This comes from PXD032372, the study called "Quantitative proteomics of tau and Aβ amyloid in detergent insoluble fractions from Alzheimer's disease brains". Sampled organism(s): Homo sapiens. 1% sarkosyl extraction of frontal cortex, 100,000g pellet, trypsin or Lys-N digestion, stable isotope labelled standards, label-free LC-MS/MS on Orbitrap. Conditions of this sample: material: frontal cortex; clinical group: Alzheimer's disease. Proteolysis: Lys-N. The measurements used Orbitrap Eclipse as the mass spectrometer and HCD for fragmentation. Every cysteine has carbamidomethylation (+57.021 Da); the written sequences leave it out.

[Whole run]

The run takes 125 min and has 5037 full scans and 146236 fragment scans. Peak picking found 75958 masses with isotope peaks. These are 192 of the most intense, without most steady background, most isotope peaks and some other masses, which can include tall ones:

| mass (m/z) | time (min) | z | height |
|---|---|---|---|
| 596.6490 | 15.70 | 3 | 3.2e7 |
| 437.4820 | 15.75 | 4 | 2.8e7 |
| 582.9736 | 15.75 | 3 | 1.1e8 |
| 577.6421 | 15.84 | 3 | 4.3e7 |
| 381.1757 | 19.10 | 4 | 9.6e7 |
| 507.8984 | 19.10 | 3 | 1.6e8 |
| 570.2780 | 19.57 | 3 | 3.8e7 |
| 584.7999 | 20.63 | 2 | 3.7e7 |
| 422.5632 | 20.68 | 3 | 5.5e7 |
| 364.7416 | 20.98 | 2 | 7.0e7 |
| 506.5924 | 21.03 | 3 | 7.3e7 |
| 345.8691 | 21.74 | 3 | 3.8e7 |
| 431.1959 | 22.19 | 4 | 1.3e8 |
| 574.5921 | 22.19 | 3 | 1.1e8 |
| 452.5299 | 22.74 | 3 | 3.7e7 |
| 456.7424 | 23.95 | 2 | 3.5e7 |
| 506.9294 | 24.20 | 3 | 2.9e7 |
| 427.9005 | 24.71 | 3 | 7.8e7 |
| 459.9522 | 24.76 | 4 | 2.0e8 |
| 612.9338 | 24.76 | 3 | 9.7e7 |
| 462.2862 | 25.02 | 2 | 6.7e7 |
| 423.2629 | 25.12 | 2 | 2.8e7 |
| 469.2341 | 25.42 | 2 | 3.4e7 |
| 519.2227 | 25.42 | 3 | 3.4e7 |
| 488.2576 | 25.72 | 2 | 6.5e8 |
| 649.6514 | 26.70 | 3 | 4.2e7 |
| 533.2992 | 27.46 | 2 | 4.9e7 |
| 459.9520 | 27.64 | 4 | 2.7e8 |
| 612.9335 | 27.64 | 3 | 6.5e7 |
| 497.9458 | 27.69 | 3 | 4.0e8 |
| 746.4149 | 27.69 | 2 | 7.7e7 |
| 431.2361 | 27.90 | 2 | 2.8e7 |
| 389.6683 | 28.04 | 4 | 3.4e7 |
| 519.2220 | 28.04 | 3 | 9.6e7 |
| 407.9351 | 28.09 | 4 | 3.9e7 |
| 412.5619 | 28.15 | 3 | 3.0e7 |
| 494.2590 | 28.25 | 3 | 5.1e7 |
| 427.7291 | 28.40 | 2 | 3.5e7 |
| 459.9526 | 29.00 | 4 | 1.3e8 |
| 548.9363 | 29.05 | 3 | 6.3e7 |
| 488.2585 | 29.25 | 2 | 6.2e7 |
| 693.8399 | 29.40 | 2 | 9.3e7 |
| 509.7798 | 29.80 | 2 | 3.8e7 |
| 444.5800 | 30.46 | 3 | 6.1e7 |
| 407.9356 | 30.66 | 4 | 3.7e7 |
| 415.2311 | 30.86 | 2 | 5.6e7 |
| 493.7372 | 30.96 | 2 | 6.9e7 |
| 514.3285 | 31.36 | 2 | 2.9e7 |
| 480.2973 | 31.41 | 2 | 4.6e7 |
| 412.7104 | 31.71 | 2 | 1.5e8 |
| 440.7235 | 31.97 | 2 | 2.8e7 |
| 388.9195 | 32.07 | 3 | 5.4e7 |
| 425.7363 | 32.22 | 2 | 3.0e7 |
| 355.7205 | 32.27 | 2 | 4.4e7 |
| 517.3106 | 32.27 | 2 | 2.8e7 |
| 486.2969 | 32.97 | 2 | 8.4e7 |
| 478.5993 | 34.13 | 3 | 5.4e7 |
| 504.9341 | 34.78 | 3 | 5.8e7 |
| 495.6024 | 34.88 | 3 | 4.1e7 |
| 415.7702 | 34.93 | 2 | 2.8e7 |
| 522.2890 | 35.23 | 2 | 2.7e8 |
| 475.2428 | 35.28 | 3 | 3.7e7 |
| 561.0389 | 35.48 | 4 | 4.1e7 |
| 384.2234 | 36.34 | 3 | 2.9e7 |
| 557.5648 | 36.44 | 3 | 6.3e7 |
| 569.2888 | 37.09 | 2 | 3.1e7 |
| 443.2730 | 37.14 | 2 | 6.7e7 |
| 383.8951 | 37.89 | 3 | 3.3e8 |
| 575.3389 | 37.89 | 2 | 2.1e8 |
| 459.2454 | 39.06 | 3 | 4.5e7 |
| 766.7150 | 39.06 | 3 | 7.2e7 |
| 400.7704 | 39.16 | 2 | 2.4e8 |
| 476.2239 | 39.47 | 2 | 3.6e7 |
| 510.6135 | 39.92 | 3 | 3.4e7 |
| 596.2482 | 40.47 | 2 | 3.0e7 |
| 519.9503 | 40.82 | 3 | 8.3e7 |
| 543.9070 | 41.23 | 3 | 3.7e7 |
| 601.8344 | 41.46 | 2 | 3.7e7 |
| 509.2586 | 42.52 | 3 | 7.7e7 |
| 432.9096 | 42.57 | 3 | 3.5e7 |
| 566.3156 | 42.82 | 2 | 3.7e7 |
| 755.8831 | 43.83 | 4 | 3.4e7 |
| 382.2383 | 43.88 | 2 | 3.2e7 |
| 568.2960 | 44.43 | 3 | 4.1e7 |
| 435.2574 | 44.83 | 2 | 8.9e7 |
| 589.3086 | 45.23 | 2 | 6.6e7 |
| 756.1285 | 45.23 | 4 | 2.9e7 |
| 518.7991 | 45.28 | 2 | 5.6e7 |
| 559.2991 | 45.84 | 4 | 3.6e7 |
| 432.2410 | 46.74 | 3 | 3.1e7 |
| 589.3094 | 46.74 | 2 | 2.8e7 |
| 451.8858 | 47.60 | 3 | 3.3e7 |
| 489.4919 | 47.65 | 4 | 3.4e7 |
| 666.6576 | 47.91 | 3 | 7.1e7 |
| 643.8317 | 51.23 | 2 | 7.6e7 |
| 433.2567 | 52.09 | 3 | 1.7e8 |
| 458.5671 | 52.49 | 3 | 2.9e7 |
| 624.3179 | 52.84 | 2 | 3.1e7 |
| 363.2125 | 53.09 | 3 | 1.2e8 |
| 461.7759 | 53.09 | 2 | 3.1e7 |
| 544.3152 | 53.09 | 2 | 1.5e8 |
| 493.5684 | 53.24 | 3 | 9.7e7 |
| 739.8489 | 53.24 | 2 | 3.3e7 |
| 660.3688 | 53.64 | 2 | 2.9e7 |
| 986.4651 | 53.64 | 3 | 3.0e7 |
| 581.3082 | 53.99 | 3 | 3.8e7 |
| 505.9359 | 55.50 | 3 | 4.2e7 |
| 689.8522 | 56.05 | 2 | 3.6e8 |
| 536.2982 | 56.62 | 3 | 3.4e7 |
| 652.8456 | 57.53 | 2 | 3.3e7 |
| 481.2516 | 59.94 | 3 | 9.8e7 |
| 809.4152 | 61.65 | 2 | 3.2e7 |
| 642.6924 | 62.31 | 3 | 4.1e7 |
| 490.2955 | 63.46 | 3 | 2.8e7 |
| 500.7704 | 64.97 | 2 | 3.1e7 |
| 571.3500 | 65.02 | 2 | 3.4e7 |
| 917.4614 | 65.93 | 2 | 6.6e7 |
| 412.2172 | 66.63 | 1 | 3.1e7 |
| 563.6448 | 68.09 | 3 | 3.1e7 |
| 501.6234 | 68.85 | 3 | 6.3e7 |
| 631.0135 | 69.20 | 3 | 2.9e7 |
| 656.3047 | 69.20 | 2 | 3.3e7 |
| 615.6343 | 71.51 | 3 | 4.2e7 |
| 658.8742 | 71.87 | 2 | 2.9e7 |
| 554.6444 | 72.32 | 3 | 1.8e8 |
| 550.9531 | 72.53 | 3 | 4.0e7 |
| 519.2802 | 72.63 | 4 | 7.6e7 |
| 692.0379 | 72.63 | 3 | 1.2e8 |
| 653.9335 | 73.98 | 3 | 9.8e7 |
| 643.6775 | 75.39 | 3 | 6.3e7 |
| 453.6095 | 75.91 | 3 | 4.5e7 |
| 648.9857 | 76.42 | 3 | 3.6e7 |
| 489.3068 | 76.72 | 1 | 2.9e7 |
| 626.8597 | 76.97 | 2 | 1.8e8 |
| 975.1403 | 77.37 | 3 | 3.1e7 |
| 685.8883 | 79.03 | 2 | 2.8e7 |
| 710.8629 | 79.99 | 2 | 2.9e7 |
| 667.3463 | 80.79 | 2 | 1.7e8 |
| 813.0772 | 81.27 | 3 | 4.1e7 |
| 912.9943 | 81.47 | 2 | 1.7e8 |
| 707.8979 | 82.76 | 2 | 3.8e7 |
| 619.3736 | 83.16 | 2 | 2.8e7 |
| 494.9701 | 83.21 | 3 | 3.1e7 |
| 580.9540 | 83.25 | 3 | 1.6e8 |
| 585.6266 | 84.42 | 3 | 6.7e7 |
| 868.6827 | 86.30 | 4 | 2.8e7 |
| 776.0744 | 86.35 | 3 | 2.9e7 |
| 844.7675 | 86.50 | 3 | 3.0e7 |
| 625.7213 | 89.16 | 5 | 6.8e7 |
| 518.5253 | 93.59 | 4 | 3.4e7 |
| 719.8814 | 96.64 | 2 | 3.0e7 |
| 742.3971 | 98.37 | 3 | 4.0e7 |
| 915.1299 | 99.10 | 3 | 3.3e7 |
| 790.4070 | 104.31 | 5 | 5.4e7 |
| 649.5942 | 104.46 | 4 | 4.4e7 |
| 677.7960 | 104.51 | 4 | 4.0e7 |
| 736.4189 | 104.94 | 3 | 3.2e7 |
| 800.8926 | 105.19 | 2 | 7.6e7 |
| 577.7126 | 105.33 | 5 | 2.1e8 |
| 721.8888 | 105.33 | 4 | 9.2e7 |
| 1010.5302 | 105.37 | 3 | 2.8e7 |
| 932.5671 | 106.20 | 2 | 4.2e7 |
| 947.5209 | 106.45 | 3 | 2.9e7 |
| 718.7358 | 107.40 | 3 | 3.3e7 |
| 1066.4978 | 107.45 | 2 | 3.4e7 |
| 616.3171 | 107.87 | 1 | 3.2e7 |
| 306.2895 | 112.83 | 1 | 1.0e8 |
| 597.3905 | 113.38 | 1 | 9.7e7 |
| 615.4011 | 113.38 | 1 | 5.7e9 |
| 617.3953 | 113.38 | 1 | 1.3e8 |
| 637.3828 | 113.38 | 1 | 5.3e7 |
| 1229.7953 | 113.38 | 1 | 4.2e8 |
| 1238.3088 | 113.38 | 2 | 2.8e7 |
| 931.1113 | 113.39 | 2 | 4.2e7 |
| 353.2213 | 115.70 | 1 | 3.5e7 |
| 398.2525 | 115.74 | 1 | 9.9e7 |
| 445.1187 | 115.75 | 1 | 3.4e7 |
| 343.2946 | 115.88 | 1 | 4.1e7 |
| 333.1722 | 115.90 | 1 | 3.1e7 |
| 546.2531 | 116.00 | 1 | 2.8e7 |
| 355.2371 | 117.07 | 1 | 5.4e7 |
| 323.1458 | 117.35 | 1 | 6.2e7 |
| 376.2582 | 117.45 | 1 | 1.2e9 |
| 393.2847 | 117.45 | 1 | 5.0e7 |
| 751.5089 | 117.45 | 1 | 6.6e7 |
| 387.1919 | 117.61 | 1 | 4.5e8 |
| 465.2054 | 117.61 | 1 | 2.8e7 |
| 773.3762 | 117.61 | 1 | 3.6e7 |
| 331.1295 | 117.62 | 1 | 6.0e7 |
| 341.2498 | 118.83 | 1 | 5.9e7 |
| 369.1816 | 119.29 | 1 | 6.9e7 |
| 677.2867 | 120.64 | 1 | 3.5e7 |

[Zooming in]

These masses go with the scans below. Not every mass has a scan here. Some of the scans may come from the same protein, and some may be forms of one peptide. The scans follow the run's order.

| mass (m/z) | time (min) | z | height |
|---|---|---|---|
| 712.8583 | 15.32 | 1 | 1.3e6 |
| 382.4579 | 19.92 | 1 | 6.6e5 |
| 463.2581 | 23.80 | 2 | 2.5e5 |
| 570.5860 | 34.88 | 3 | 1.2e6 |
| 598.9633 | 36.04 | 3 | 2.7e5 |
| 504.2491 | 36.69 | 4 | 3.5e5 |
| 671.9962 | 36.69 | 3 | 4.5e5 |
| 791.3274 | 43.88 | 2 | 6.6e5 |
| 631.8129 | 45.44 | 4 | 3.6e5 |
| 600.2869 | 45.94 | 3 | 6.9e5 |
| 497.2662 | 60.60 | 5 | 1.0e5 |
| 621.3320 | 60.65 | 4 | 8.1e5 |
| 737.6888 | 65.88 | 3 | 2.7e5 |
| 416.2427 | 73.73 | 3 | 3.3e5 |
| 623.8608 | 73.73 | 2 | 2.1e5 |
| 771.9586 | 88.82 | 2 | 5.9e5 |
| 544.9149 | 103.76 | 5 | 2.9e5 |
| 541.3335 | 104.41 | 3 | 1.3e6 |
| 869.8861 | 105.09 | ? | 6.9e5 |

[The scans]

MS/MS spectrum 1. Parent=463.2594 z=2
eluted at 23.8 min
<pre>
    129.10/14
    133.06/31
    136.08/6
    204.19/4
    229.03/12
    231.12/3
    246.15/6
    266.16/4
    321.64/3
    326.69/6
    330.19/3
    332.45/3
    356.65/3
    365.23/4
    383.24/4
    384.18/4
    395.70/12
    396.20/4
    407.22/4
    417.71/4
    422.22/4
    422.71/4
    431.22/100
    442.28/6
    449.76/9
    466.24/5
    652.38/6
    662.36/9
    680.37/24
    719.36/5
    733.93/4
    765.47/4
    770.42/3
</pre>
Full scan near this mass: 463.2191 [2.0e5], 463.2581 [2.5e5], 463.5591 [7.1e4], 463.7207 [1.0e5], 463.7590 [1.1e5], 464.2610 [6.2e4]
Sequence: KHVDSIIN
P(correct): 85%
Other candidates: nothing close
Protein: MAP7 domain-containing protein 1 (MAP7D1, Q3KQU3)
What each peak is: 133.06 (y1), 246.15 (y2), 266.16 (b2), 365.23 (b3), 680.37 (b6), 662.36 (b6-18), 652.38 (a6)

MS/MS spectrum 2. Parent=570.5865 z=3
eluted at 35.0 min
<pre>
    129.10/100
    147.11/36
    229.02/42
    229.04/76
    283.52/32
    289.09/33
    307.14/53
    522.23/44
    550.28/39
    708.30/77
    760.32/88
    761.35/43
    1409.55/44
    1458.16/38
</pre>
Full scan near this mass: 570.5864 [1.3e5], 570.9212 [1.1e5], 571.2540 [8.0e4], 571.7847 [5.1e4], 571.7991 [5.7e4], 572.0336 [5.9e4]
Sequence: KCLDENLEDASQCK
P(correct): 90%
Other candidates: nothing close
Protein: Cytochrome c oxidase assembly factor 6 homolog (COA6, Q5JTJ3)
What each peak is: 147.11 (y1), 307.14 (y2), 522.23 (y4), 708.30 (y6), 760.32 (b6), 129.10 (y1-18)

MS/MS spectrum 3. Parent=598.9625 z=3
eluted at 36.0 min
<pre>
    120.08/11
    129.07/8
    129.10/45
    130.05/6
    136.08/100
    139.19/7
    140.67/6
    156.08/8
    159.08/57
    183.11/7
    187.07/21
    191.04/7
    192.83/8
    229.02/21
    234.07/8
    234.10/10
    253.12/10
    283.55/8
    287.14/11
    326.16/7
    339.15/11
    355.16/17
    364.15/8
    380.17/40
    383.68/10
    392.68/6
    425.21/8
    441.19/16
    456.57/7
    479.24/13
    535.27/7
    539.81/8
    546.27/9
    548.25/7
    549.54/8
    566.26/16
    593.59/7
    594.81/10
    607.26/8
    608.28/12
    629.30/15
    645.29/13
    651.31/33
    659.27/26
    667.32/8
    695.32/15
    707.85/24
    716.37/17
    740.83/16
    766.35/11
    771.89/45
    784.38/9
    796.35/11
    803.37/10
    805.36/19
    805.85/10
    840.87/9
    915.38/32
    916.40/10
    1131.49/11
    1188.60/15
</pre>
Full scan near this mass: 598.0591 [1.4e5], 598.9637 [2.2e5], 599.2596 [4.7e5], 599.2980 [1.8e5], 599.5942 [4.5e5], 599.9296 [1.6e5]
Sequence: KHGAGAEISTVHPEQYA
P(correct): 90%
Other candidates: nothing close
Protein: Phosphatidylinositol 5-phosphate 4-kinase type-2 gamma (PIP4K2C, Q8TBX8)
What each peak is: 253.12 (y2), 651.31 (b7), 326.16 (b7^2), 1188.60 (b12), 594.81 (b12^2), 707.85 (b14^2), 771.89 (b15^2), 364.15 (y3-17), 355.16 (PEQ internal), 136.08 (imm(Y))

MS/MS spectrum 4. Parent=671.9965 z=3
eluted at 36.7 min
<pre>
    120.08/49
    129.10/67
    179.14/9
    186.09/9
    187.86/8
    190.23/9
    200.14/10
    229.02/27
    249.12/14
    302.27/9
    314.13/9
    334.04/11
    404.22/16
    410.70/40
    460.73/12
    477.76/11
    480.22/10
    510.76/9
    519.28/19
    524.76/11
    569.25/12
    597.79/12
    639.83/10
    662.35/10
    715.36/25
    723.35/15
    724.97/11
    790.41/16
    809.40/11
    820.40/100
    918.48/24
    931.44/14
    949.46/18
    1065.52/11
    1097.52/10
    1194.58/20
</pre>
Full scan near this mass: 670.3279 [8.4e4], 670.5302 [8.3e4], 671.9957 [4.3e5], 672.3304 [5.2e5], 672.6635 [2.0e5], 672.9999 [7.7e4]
Sequence: KEKFEAGQFEPSETTAKS
P(correct): 90%
Other candidates: nothing close
Protein: Cytochrome c oxidase assembly factor 6 homolog (COA6, Q5JTJ3)
What each peak is: 723.35 (y7), 820.40 (y8), 410.70 (y8^2), 949.46 (y9), 662.35 (b5), 790.41 (b7), 918.48 (b8), 1065.52 (b9), 1194.58 (b10), 597.79 (b10^2), 931.44 (y9-18), 524.76 (b9-17^2), 186.09 (GQ internal), 120.08 (imm(F))

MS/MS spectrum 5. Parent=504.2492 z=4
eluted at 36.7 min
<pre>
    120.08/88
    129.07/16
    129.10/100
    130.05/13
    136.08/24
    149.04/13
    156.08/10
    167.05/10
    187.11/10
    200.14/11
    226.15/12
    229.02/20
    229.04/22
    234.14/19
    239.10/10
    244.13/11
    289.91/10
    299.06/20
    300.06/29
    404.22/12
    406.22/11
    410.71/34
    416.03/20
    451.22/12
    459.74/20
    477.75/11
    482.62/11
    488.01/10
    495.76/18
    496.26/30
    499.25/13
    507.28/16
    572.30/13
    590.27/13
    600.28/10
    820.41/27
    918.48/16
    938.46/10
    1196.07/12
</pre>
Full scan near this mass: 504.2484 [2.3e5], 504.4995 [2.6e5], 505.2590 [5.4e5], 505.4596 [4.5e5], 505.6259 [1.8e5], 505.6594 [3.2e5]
The same neutral mass as scan 4, at another charge and at about the same time. The peaks in common include that scan's b8, y8 and y8^2.
Sequence: KEKFEAGQFEPSETTAKS
P(correct): 90%
Other candidates: nothing close
Protein: Cytochrome c oxidase assembly factor 6 homolog (COA6, Q5JTJ3)
What each peak is: 234.14 (y2), 406.22 (y4), 507.28 (y5), 820.41 (y8), 410.71 (y8^2), 918.48 (b8), 459.74 (b8^2), 451.22 (b8-17^2), 120.08 (imm(F))

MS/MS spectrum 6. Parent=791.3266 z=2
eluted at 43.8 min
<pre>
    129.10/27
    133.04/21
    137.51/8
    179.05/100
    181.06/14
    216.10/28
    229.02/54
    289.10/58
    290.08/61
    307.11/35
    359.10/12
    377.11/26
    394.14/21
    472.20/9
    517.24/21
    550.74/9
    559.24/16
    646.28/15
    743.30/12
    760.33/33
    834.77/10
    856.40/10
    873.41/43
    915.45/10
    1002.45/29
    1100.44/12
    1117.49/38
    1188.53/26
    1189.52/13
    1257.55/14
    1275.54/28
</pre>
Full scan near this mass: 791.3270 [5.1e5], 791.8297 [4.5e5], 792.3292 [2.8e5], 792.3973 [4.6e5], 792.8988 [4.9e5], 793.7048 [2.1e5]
Relative to scan 2, the neutral mass is about 128.10 Da lighter. Shared peaks include that scan's b6. Moved by the same mass: scan 2's y2 to 179.05 (y1 here), y4 to 394.14 (y3 here).
Sequence: KCLDENLEDASQC
P(correct): 99%
Other candidates: nothing close
Protein: Cytochrome c oxidase assembly factor 6 homolog (COA6, Q5JTJ3)
What each peak is: 179.05 (y1), 307.11 (y2), 394.14 (y3), 517.24 (b4), 646.28 (b5), 760.33 (b6), 873.41 (b7), 1002.45 (b8), 1117.49 (b9), 559.24 (b9^2), 1188.53 (b10), 1275.54 (b11), 289.10 (y2-18), 290.08 (y2-17), 377.11 (y3-17), 743.30 (b6-17), 1100.44 (b9-17), 1257.55 (b11-18), 216.10 (SQ internal), 472.20 (LDEN internal), 133.04 (imm(C(cam)))

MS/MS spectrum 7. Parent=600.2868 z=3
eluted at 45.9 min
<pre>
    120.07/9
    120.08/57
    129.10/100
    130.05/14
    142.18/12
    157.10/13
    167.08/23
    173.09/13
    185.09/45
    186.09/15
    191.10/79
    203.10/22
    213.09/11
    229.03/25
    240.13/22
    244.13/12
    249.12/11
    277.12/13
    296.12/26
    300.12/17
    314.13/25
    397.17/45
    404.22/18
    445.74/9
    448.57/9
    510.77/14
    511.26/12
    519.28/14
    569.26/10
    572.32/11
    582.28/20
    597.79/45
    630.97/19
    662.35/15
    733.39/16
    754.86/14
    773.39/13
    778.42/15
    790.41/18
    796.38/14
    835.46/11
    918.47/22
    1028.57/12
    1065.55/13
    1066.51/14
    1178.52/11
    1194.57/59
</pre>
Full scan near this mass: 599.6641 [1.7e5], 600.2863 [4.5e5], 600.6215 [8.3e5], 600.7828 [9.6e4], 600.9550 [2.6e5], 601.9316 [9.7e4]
Compared with scan 4, this peptide measures about 215.13 Da lighter. Shared peaks include scan 4's b5, b7, b8, b9, b10 and b10^2.
Sequence: KEKFEAGQFEPSETTA
P(correct): 90%
Other candidates: nothing close
Protein: Cytochrome c oxidase assembly factor 6 homolog (COA6, Q5JTJ3)
What each peak is: 191.10 (y2), 662.35 (b5), 733.39 (b6), 790.41 (b7), 918.47 (b8), 1065.55 (b9), 1194.57 (b10), 597.79 (b10^2), 173.09 (y2-18), 240.13 (b2-18), 773.39 (b7-17), 296.12 (EPS-18 internal), 314.13 (EPS internal), 120.08 (imm(F))

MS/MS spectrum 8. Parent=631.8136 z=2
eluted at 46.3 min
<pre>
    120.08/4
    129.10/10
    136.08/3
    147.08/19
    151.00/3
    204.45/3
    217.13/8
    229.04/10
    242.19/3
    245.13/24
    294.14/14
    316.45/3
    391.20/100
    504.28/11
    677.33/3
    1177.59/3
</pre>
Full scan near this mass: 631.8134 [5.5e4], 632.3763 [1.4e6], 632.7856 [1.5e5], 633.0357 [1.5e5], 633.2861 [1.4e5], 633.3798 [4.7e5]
Sequence: KQIEVNCPFQ
P(correct): 80%
Other candidates: IAEAGESTLPFQ (5%)
Protein: Isoform 2 of Activating signal cointegrator 1 complex subunit 3 (ASCC3, Q8N3C0-3), if the peptide is right
What each peak is (top candidate): 147.08 (y1), 294.14 (y2), 391.20 (y3), 217.13 (PF-28 internal), 245.13 (PF internal), 120.08 (imm(F))

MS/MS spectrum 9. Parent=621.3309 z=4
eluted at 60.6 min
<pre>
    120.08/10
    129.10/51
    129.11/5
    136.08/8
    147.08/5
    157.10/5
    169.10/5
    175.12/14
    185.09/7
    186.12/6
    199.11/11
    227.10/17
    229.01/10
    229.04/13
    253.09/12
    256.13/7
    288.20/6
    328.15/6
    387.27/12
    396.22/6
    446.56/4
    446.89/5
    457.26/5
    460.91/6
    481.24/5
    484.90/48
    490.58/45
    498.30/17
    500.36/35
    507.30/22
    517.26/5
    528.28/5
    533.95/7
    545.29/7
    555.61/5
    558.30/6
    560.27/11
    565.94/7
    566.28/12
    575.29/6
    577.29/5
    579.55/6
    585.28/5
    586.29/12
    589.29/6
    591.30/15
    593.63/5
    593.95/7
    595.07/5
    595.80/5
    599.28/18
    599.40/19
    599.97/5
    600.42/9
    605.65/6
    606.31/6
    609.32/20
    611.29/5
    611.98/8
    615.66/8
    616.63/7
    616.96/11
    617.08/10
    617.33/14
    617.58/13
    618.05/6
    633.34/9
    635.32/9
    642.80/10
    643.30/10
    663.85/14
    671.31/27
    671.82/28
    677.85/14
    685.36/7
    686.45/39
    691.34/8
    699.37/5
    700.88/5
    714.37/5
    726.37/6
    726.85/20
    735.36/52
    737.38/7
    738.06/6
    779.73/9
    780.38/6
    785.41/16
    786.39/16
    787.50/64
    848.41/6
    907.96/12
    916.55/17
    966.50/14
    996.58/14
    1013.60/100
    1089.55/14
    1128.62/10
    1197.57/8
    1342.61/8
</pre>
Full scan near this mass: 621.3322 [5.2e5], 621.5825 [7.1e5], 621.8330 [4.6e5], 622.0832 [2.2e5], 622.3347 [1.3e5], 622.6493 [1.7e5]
Sequence: KGSPESRLSFQHDPETSVLVLR
P(correct): 99%
Other candidates: nothing close
Protein: Neutral alpha-glucosidase AB (GANAB, Q14697)
What each peak is: 175.12 (y1), 288.20 (y2), 387.27 (y3), 500.36 (y4), 686.45 (y6), 787.50 (y7), 916.55 (y8), 1013.60 (y9), 507.30 (y9^2), 1128.62 (y10), 633.34 (y11^2), 737.38 (y19^3), 785.41 (y21^3), 186.12 (b2), 586.29 (b6), 545.29 (b10^2), 609.32 (b11^2), 677.85 (b12^2), 735.36 (b13^2), 490.58 (b13^3), 848.41 (b15^2), 565.94 (b15^3), 996.58 (y9-17), 498.30 (y9-18^2), 169.10 (b2-17), 256.13 (b3-17), 481.24 (b5-18), 726.37 (b13-18^2), 726.85 (b13-17^2), 617.08 (parent-17^4), 157.10 (SP-28 internal), 185.09 (SP internal), 199.11 (PE-28 internal), 227.10 (PE internal), 253.09 (HD internal), 328.15 (PET internal), 120.08 (imm(F)), 566.28 (b15^3 13C), 617.33 (parent-17^4 13C), 617.58 (parent-17^4 13C2)

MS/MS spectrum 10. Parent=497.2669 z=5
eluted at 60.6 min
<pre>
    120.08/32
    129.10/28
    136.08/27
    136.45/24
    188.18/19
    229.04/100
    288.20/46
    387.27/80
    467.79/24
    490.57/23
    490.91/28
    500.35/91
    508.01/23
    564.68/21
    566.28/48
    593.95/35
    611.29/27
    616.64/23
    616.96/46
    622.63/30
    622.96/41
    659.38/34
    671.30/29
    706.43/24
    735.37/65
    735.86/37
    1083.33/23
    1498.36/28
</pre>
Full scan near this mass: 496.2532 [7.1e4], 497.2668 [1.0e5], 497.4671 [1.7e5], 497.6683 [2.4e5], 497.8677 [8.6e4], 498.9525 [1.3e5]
The same neutral mass as scan 9, at another charge and at about the same time. The peaks in common include that scan's b13^2, b13^3, y2, y3 and y4.
Sequence: KGSPESRLSFQHDPETSVLVLR
P(correct): 60%
Other candidates: nothing close
Protein: Neutral alpha-glucosidase AB (GANAB, Q14697), if the peptide is right
What each peak is: 288.20 (y2), 387.27 (y3), 500.35 (y4), 735.37 (b13^2), 490.57 (b13^3), 120.08 (imm(F)), 490.91 (b13^3 13C)

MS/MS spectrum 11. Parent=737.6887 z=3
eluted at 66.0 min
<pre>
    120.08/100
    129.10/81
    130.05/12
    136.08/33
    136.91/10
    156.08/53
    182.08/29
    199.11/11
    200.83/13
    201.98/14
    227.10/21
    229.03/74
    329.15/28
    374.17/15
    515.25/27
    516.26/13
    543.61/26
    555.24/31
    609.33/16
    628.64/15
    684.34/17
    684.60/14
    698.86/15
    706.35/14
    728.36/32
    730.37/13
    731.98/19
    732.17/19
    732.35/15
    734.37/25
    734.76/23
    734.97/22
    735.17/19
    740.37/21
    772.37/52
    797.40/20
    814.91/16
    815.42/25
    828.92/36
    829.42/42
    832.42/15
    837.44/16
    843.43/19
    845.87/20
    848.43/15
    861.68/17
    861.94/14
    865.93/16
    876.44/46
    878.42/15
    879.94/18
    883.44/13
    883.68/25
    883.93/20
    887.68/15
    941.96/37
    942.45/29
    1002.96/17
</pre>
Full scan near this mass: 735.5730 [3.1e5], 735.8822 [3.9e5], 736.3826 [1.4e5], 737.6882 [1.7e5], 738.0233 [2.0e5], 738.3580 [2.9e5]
Sequence: KCLDAVVSTRHEM(ox)LPEFY
P(correct): 90%
Other candidates: nothing close
Protein: Cullin-associated NEDD8-dissociated protein 1 (CAND1, Q86VP6)
What each peak is: 182.08 (y1), 329.15 (y2), 555.24 (y4), 698.86 (b12^2), 772.37 (b13^2), 828.92 (b14^2), 941.96 (b16^2), 374.17 (PEF internal), 120.08 (imm(F)), 136.08 (imm(Y)), 829.42 (b14^2 13C)

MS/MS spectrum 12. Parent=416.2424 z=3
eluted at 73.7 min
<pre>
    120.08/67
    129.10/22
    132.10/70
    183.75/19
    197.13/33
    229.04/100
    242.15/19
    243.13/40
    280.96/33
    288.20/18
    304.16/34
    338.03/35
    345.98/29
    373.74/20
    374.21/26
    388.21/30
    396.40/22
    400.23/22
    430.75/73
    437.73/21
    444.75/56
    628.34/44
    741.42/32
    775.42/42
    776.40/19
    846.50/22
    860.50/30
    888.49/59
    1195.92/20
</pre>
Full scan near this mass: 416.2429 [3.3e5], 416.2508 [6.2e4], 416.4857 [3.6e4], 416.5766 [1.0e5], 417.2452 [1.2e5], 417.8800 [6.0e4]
Sequence: KRDVEFLVQL
P(correct): 99%
Other candidates: nothing close
Protein: Phosphatidylinositol 5-phosphate 4-kinase type-2 gamma (PIP4K2C, Q8TBX8)
What each peak is: 132.10 (y1), 400.23 (b3), 628.34 (b5), 775.42 (b6), 388.21 (b6^2), 888.49 (b7), 444.75 (b7^2), 242.15 (y2-18), 243.13 (y2-17), 860.50 (a7), 120.08 (imm(F))

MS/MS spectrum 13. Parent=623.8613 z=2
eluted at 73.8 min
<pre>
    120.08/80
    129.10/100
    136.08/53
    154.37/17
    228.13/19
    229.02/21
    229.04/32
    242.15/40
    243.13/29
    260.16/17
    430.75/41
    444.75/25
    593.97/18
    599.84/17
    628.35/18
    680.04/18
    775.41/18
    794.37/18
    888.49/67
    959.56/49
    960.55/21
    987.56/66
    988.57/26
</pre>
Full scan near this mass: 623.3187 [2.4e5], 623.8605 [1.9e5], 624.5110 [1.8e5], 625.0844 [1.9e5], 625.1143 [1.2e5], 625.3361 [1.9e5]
Same neutral mass as scan 12, in a different charge state and at about the same time. The peaks in common include scan 12's b5, b6, b7 and b7^2.
Sequence: KRDVEFLVQL
P(correct): 90%
Other candidates: nothing close
Protein: Phosphatidylinositol 5-phosphate 4-kinase type-2 gamma (PIP4K2C, Q8TBX8)
What each peak is: 260.16 (y2), 628.35 (b5), 775.41 (b6), 888.49 (b7), 444.75 (b7^2), 987.56 (b8), 242.15 (y2-18), 243.13 (y2-17), 959.56 (a8), 120.08 (imm(F))

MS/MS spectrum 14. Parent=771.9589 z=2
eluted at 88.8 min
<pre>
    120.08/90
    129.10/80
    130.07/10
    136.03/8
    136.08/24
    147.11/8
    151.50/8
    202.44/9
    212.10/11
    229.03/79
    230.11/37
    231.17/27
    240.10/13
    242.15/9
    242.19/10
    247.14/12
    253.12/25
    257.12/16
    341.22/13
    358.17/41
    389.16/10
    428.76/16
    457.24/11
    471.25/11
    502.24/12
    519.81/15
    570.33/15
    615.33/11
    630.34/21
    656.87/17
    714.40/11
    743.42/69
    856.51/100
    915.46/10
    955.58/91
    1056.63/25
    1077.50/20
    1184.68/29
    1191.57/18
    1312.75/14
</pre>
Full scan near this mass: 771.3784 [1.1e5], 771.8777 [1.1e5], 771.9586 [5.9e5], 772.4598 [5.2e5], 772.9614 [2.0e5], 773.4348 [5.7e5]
Sequence: KITSEALLVTQQLV
P(correct): 99%
Other candidates: nothing close
Protein: Cullin-associated NEDD8-dissociated protein 1 (CAND1, Q86VP6)
What each peak is: 231.17 (y2), 242.19 (b2), 630.34 (b6), 743.42 (b7), 856.51 (b8), 428.76 (b8^2), 955.58 (b9), 1056.63 (b10), 1184.68 (b11), 1312.75 (b12), 656.87 (b12^2), 570.33 (y5-18), 519.81 (b10-18^2), 212.10 (TQ-18 internal), 230.11 (TQ internal), 257.12 (QQ internal), 358.17 (TQQ internal), 389.16 (TSEA internal), 457.24 (VTQQ internal), 471.25 (TQQL internal)

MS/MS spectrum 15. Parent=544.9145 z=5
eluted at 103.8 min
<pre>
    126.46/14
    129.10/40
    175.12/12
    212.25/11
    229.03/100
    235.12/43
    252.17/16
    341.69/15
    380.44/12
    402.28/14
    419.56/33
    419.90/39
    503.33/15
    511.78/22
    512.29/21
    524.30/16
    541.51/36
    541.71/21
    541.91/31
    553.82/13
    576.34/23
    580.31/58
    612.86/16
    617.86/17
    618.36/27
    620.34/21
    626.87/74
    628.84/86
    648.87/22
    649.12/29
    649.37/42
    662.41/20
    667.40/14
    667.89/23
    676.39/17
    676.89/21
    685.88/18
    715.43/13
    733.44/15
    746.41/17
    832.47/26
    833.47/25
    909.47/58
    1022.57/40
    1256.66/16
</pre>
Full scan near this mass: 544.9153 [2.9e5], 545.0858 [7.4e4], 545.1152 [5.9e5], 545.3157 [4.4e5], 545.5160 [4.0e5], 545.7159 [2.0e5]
Sequence: KPSLIRDLLDTVLPHLYNETKVR
P(correct): 99%
Other candidates: nothing close
Protein: Cullin-associated NEDD8-dissociated protein 1 (CAND1, Q86VP6)
What each peak is: 175.12 (y1), 402.28 (y3), 503.33 (y4), 252.17 (y4^2), 746.41 (y6), 909.47 (y7), 1022.57 (y8), 511.78 (y8^2), 580.31 (y9^2), 1256.66 (y10), 628.84 (y10^2), 419.56 (y10^3), 832.47 (y21^3), 576.34 (b10^2), 626.87 (b11^2), 676.39 (b12^2), 620.34 (y10-17^2), 617.86 (b11-18^2), 618.36 (b11-17^2), 667.40 (b12-18^2), 667.89 (b12-17^2), 541.51 (parent-17^5), 235.12 (PH internal), 419.90 (y10^3 13C), 676.89 (b12^2 13C)

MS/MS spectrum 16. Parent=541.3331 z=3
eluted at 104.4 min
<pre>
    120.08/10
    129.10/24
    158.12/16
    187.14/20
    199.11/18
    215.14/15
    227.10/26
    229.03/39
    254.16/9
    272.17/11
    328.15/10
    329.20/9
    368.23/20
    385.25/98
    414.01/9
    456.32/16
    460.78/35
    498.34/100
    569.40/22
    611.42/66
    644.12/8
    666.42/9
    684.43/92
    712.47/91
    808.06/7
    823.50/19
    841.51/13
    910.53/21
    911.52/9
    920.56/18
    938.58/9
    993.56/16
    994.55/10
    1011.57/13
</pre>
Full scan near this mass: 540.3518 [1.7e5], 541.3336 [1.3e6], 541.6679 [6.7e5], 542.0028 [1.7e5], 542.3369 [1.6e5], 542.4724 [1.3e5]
Sequence: KLTLIDPETLLPRL
P(correct): 99%
Other candidates: nothing close
Protein: Cullin-associated NEDD8-dissociated protein 1 (CAND1, Q86VP6)
What each peak is: 385.25 (y3), 498.34 (y4), 611.42 (y5), 712.47 (y6), 841.51 (y7), 456.32 (b4), 569.40 (b5), 684.43 (b6), 910.53 (b8), 1011.57 (b9), 368.23 (y3-17), 823.50 (y7-18), 920.56 (y8-18), 460.78 (y8-18^2), 666.42 (b6-18), 993.56 (b9-18), 994.55 (b9-17), 187.14 (LT-28 internal), 199.11 (PE-28 internal), 215.14 (LT internal), 227.10 (PE internal), 328.15 (PET internal)

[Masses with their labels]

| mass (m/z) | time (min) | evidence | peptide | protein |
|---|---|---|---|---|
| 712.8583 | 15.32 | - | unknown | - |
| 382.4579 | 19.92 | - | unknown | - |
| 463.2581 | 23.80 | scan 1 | KHVDSIIN | MAP7D1 |
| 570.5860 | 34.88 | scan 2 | KCLDENLEDASQCK | COA6 |
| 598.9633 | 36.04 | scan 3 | KHGAGAEISTVHPEQYA | PIP4K2C |
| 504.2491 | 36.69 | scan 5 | KEKFEAGQFEPSETTAKS | COA6 |
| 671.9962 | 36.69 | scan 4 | KEKFEAGQFEPSETTAKS | COA6 |
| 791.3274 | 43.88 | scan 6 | KCLDENLEDASQC | COA6 |
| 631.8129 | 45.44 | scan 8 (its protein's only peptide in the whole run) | KQIEVNCPFQ (uncertain) | ASCC3, if the peptide is right (rests on one peptide) |
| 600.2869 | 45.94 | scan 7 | KEKFEAGQFEPSETTA | COA6 |
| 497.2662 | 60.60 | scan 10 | KGSPESRLSFQHDPETSVLVLR (uncertain) | GANAB, if the peptide is right |
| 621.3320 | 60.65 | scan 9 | KGSPESRLSFQHDPETSVLVLR | GANAB |
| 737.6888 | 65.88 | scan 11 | KCLDAVVSTRHEM(ox)LPEFY | CAND1 |
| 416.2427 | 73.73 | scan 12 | KRDVEFLVQL | PIP4K2C |
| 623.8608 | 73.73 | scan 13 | KRDVEFLVQL | PIP4K2C |
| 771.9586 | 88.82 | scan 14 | KITSEALLVTQQLV | CAND1 |
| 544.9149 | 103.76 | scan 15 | KPSLIRDLLDTVLPHLYNETKVR | CAND1 |
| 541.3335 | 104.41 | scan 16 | KLTLIDPETLLPRL | CAND1 |
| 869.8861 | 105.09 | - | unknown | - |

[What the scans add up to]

- Scans 2, 4, 5, 6 and 7: 4 peptides of Cytochrome c oxidase assembly factor 6 homolog (COA6, Q5JTJ3). These scans cover residues 67-80 and 108-125 of its 125 residues.
- Scans 3, 12 and 13: 2 peptides of Phosphatidylinositol 5-phosphate 4-kinase type-2 gamma (PIP4K2C, Q8TBX8). These scans cover residues 267-276 and 393-409 of its 421 residues.
- Scans 11, 14, 15 and 16: 4 peptides of Cullin-associated NEDD8-dissociated protein 1 (CAND1, Q86VP6). These scans cover residues 355-372, 534-547, 957-970 and 1037-1059 of its 1230 residues.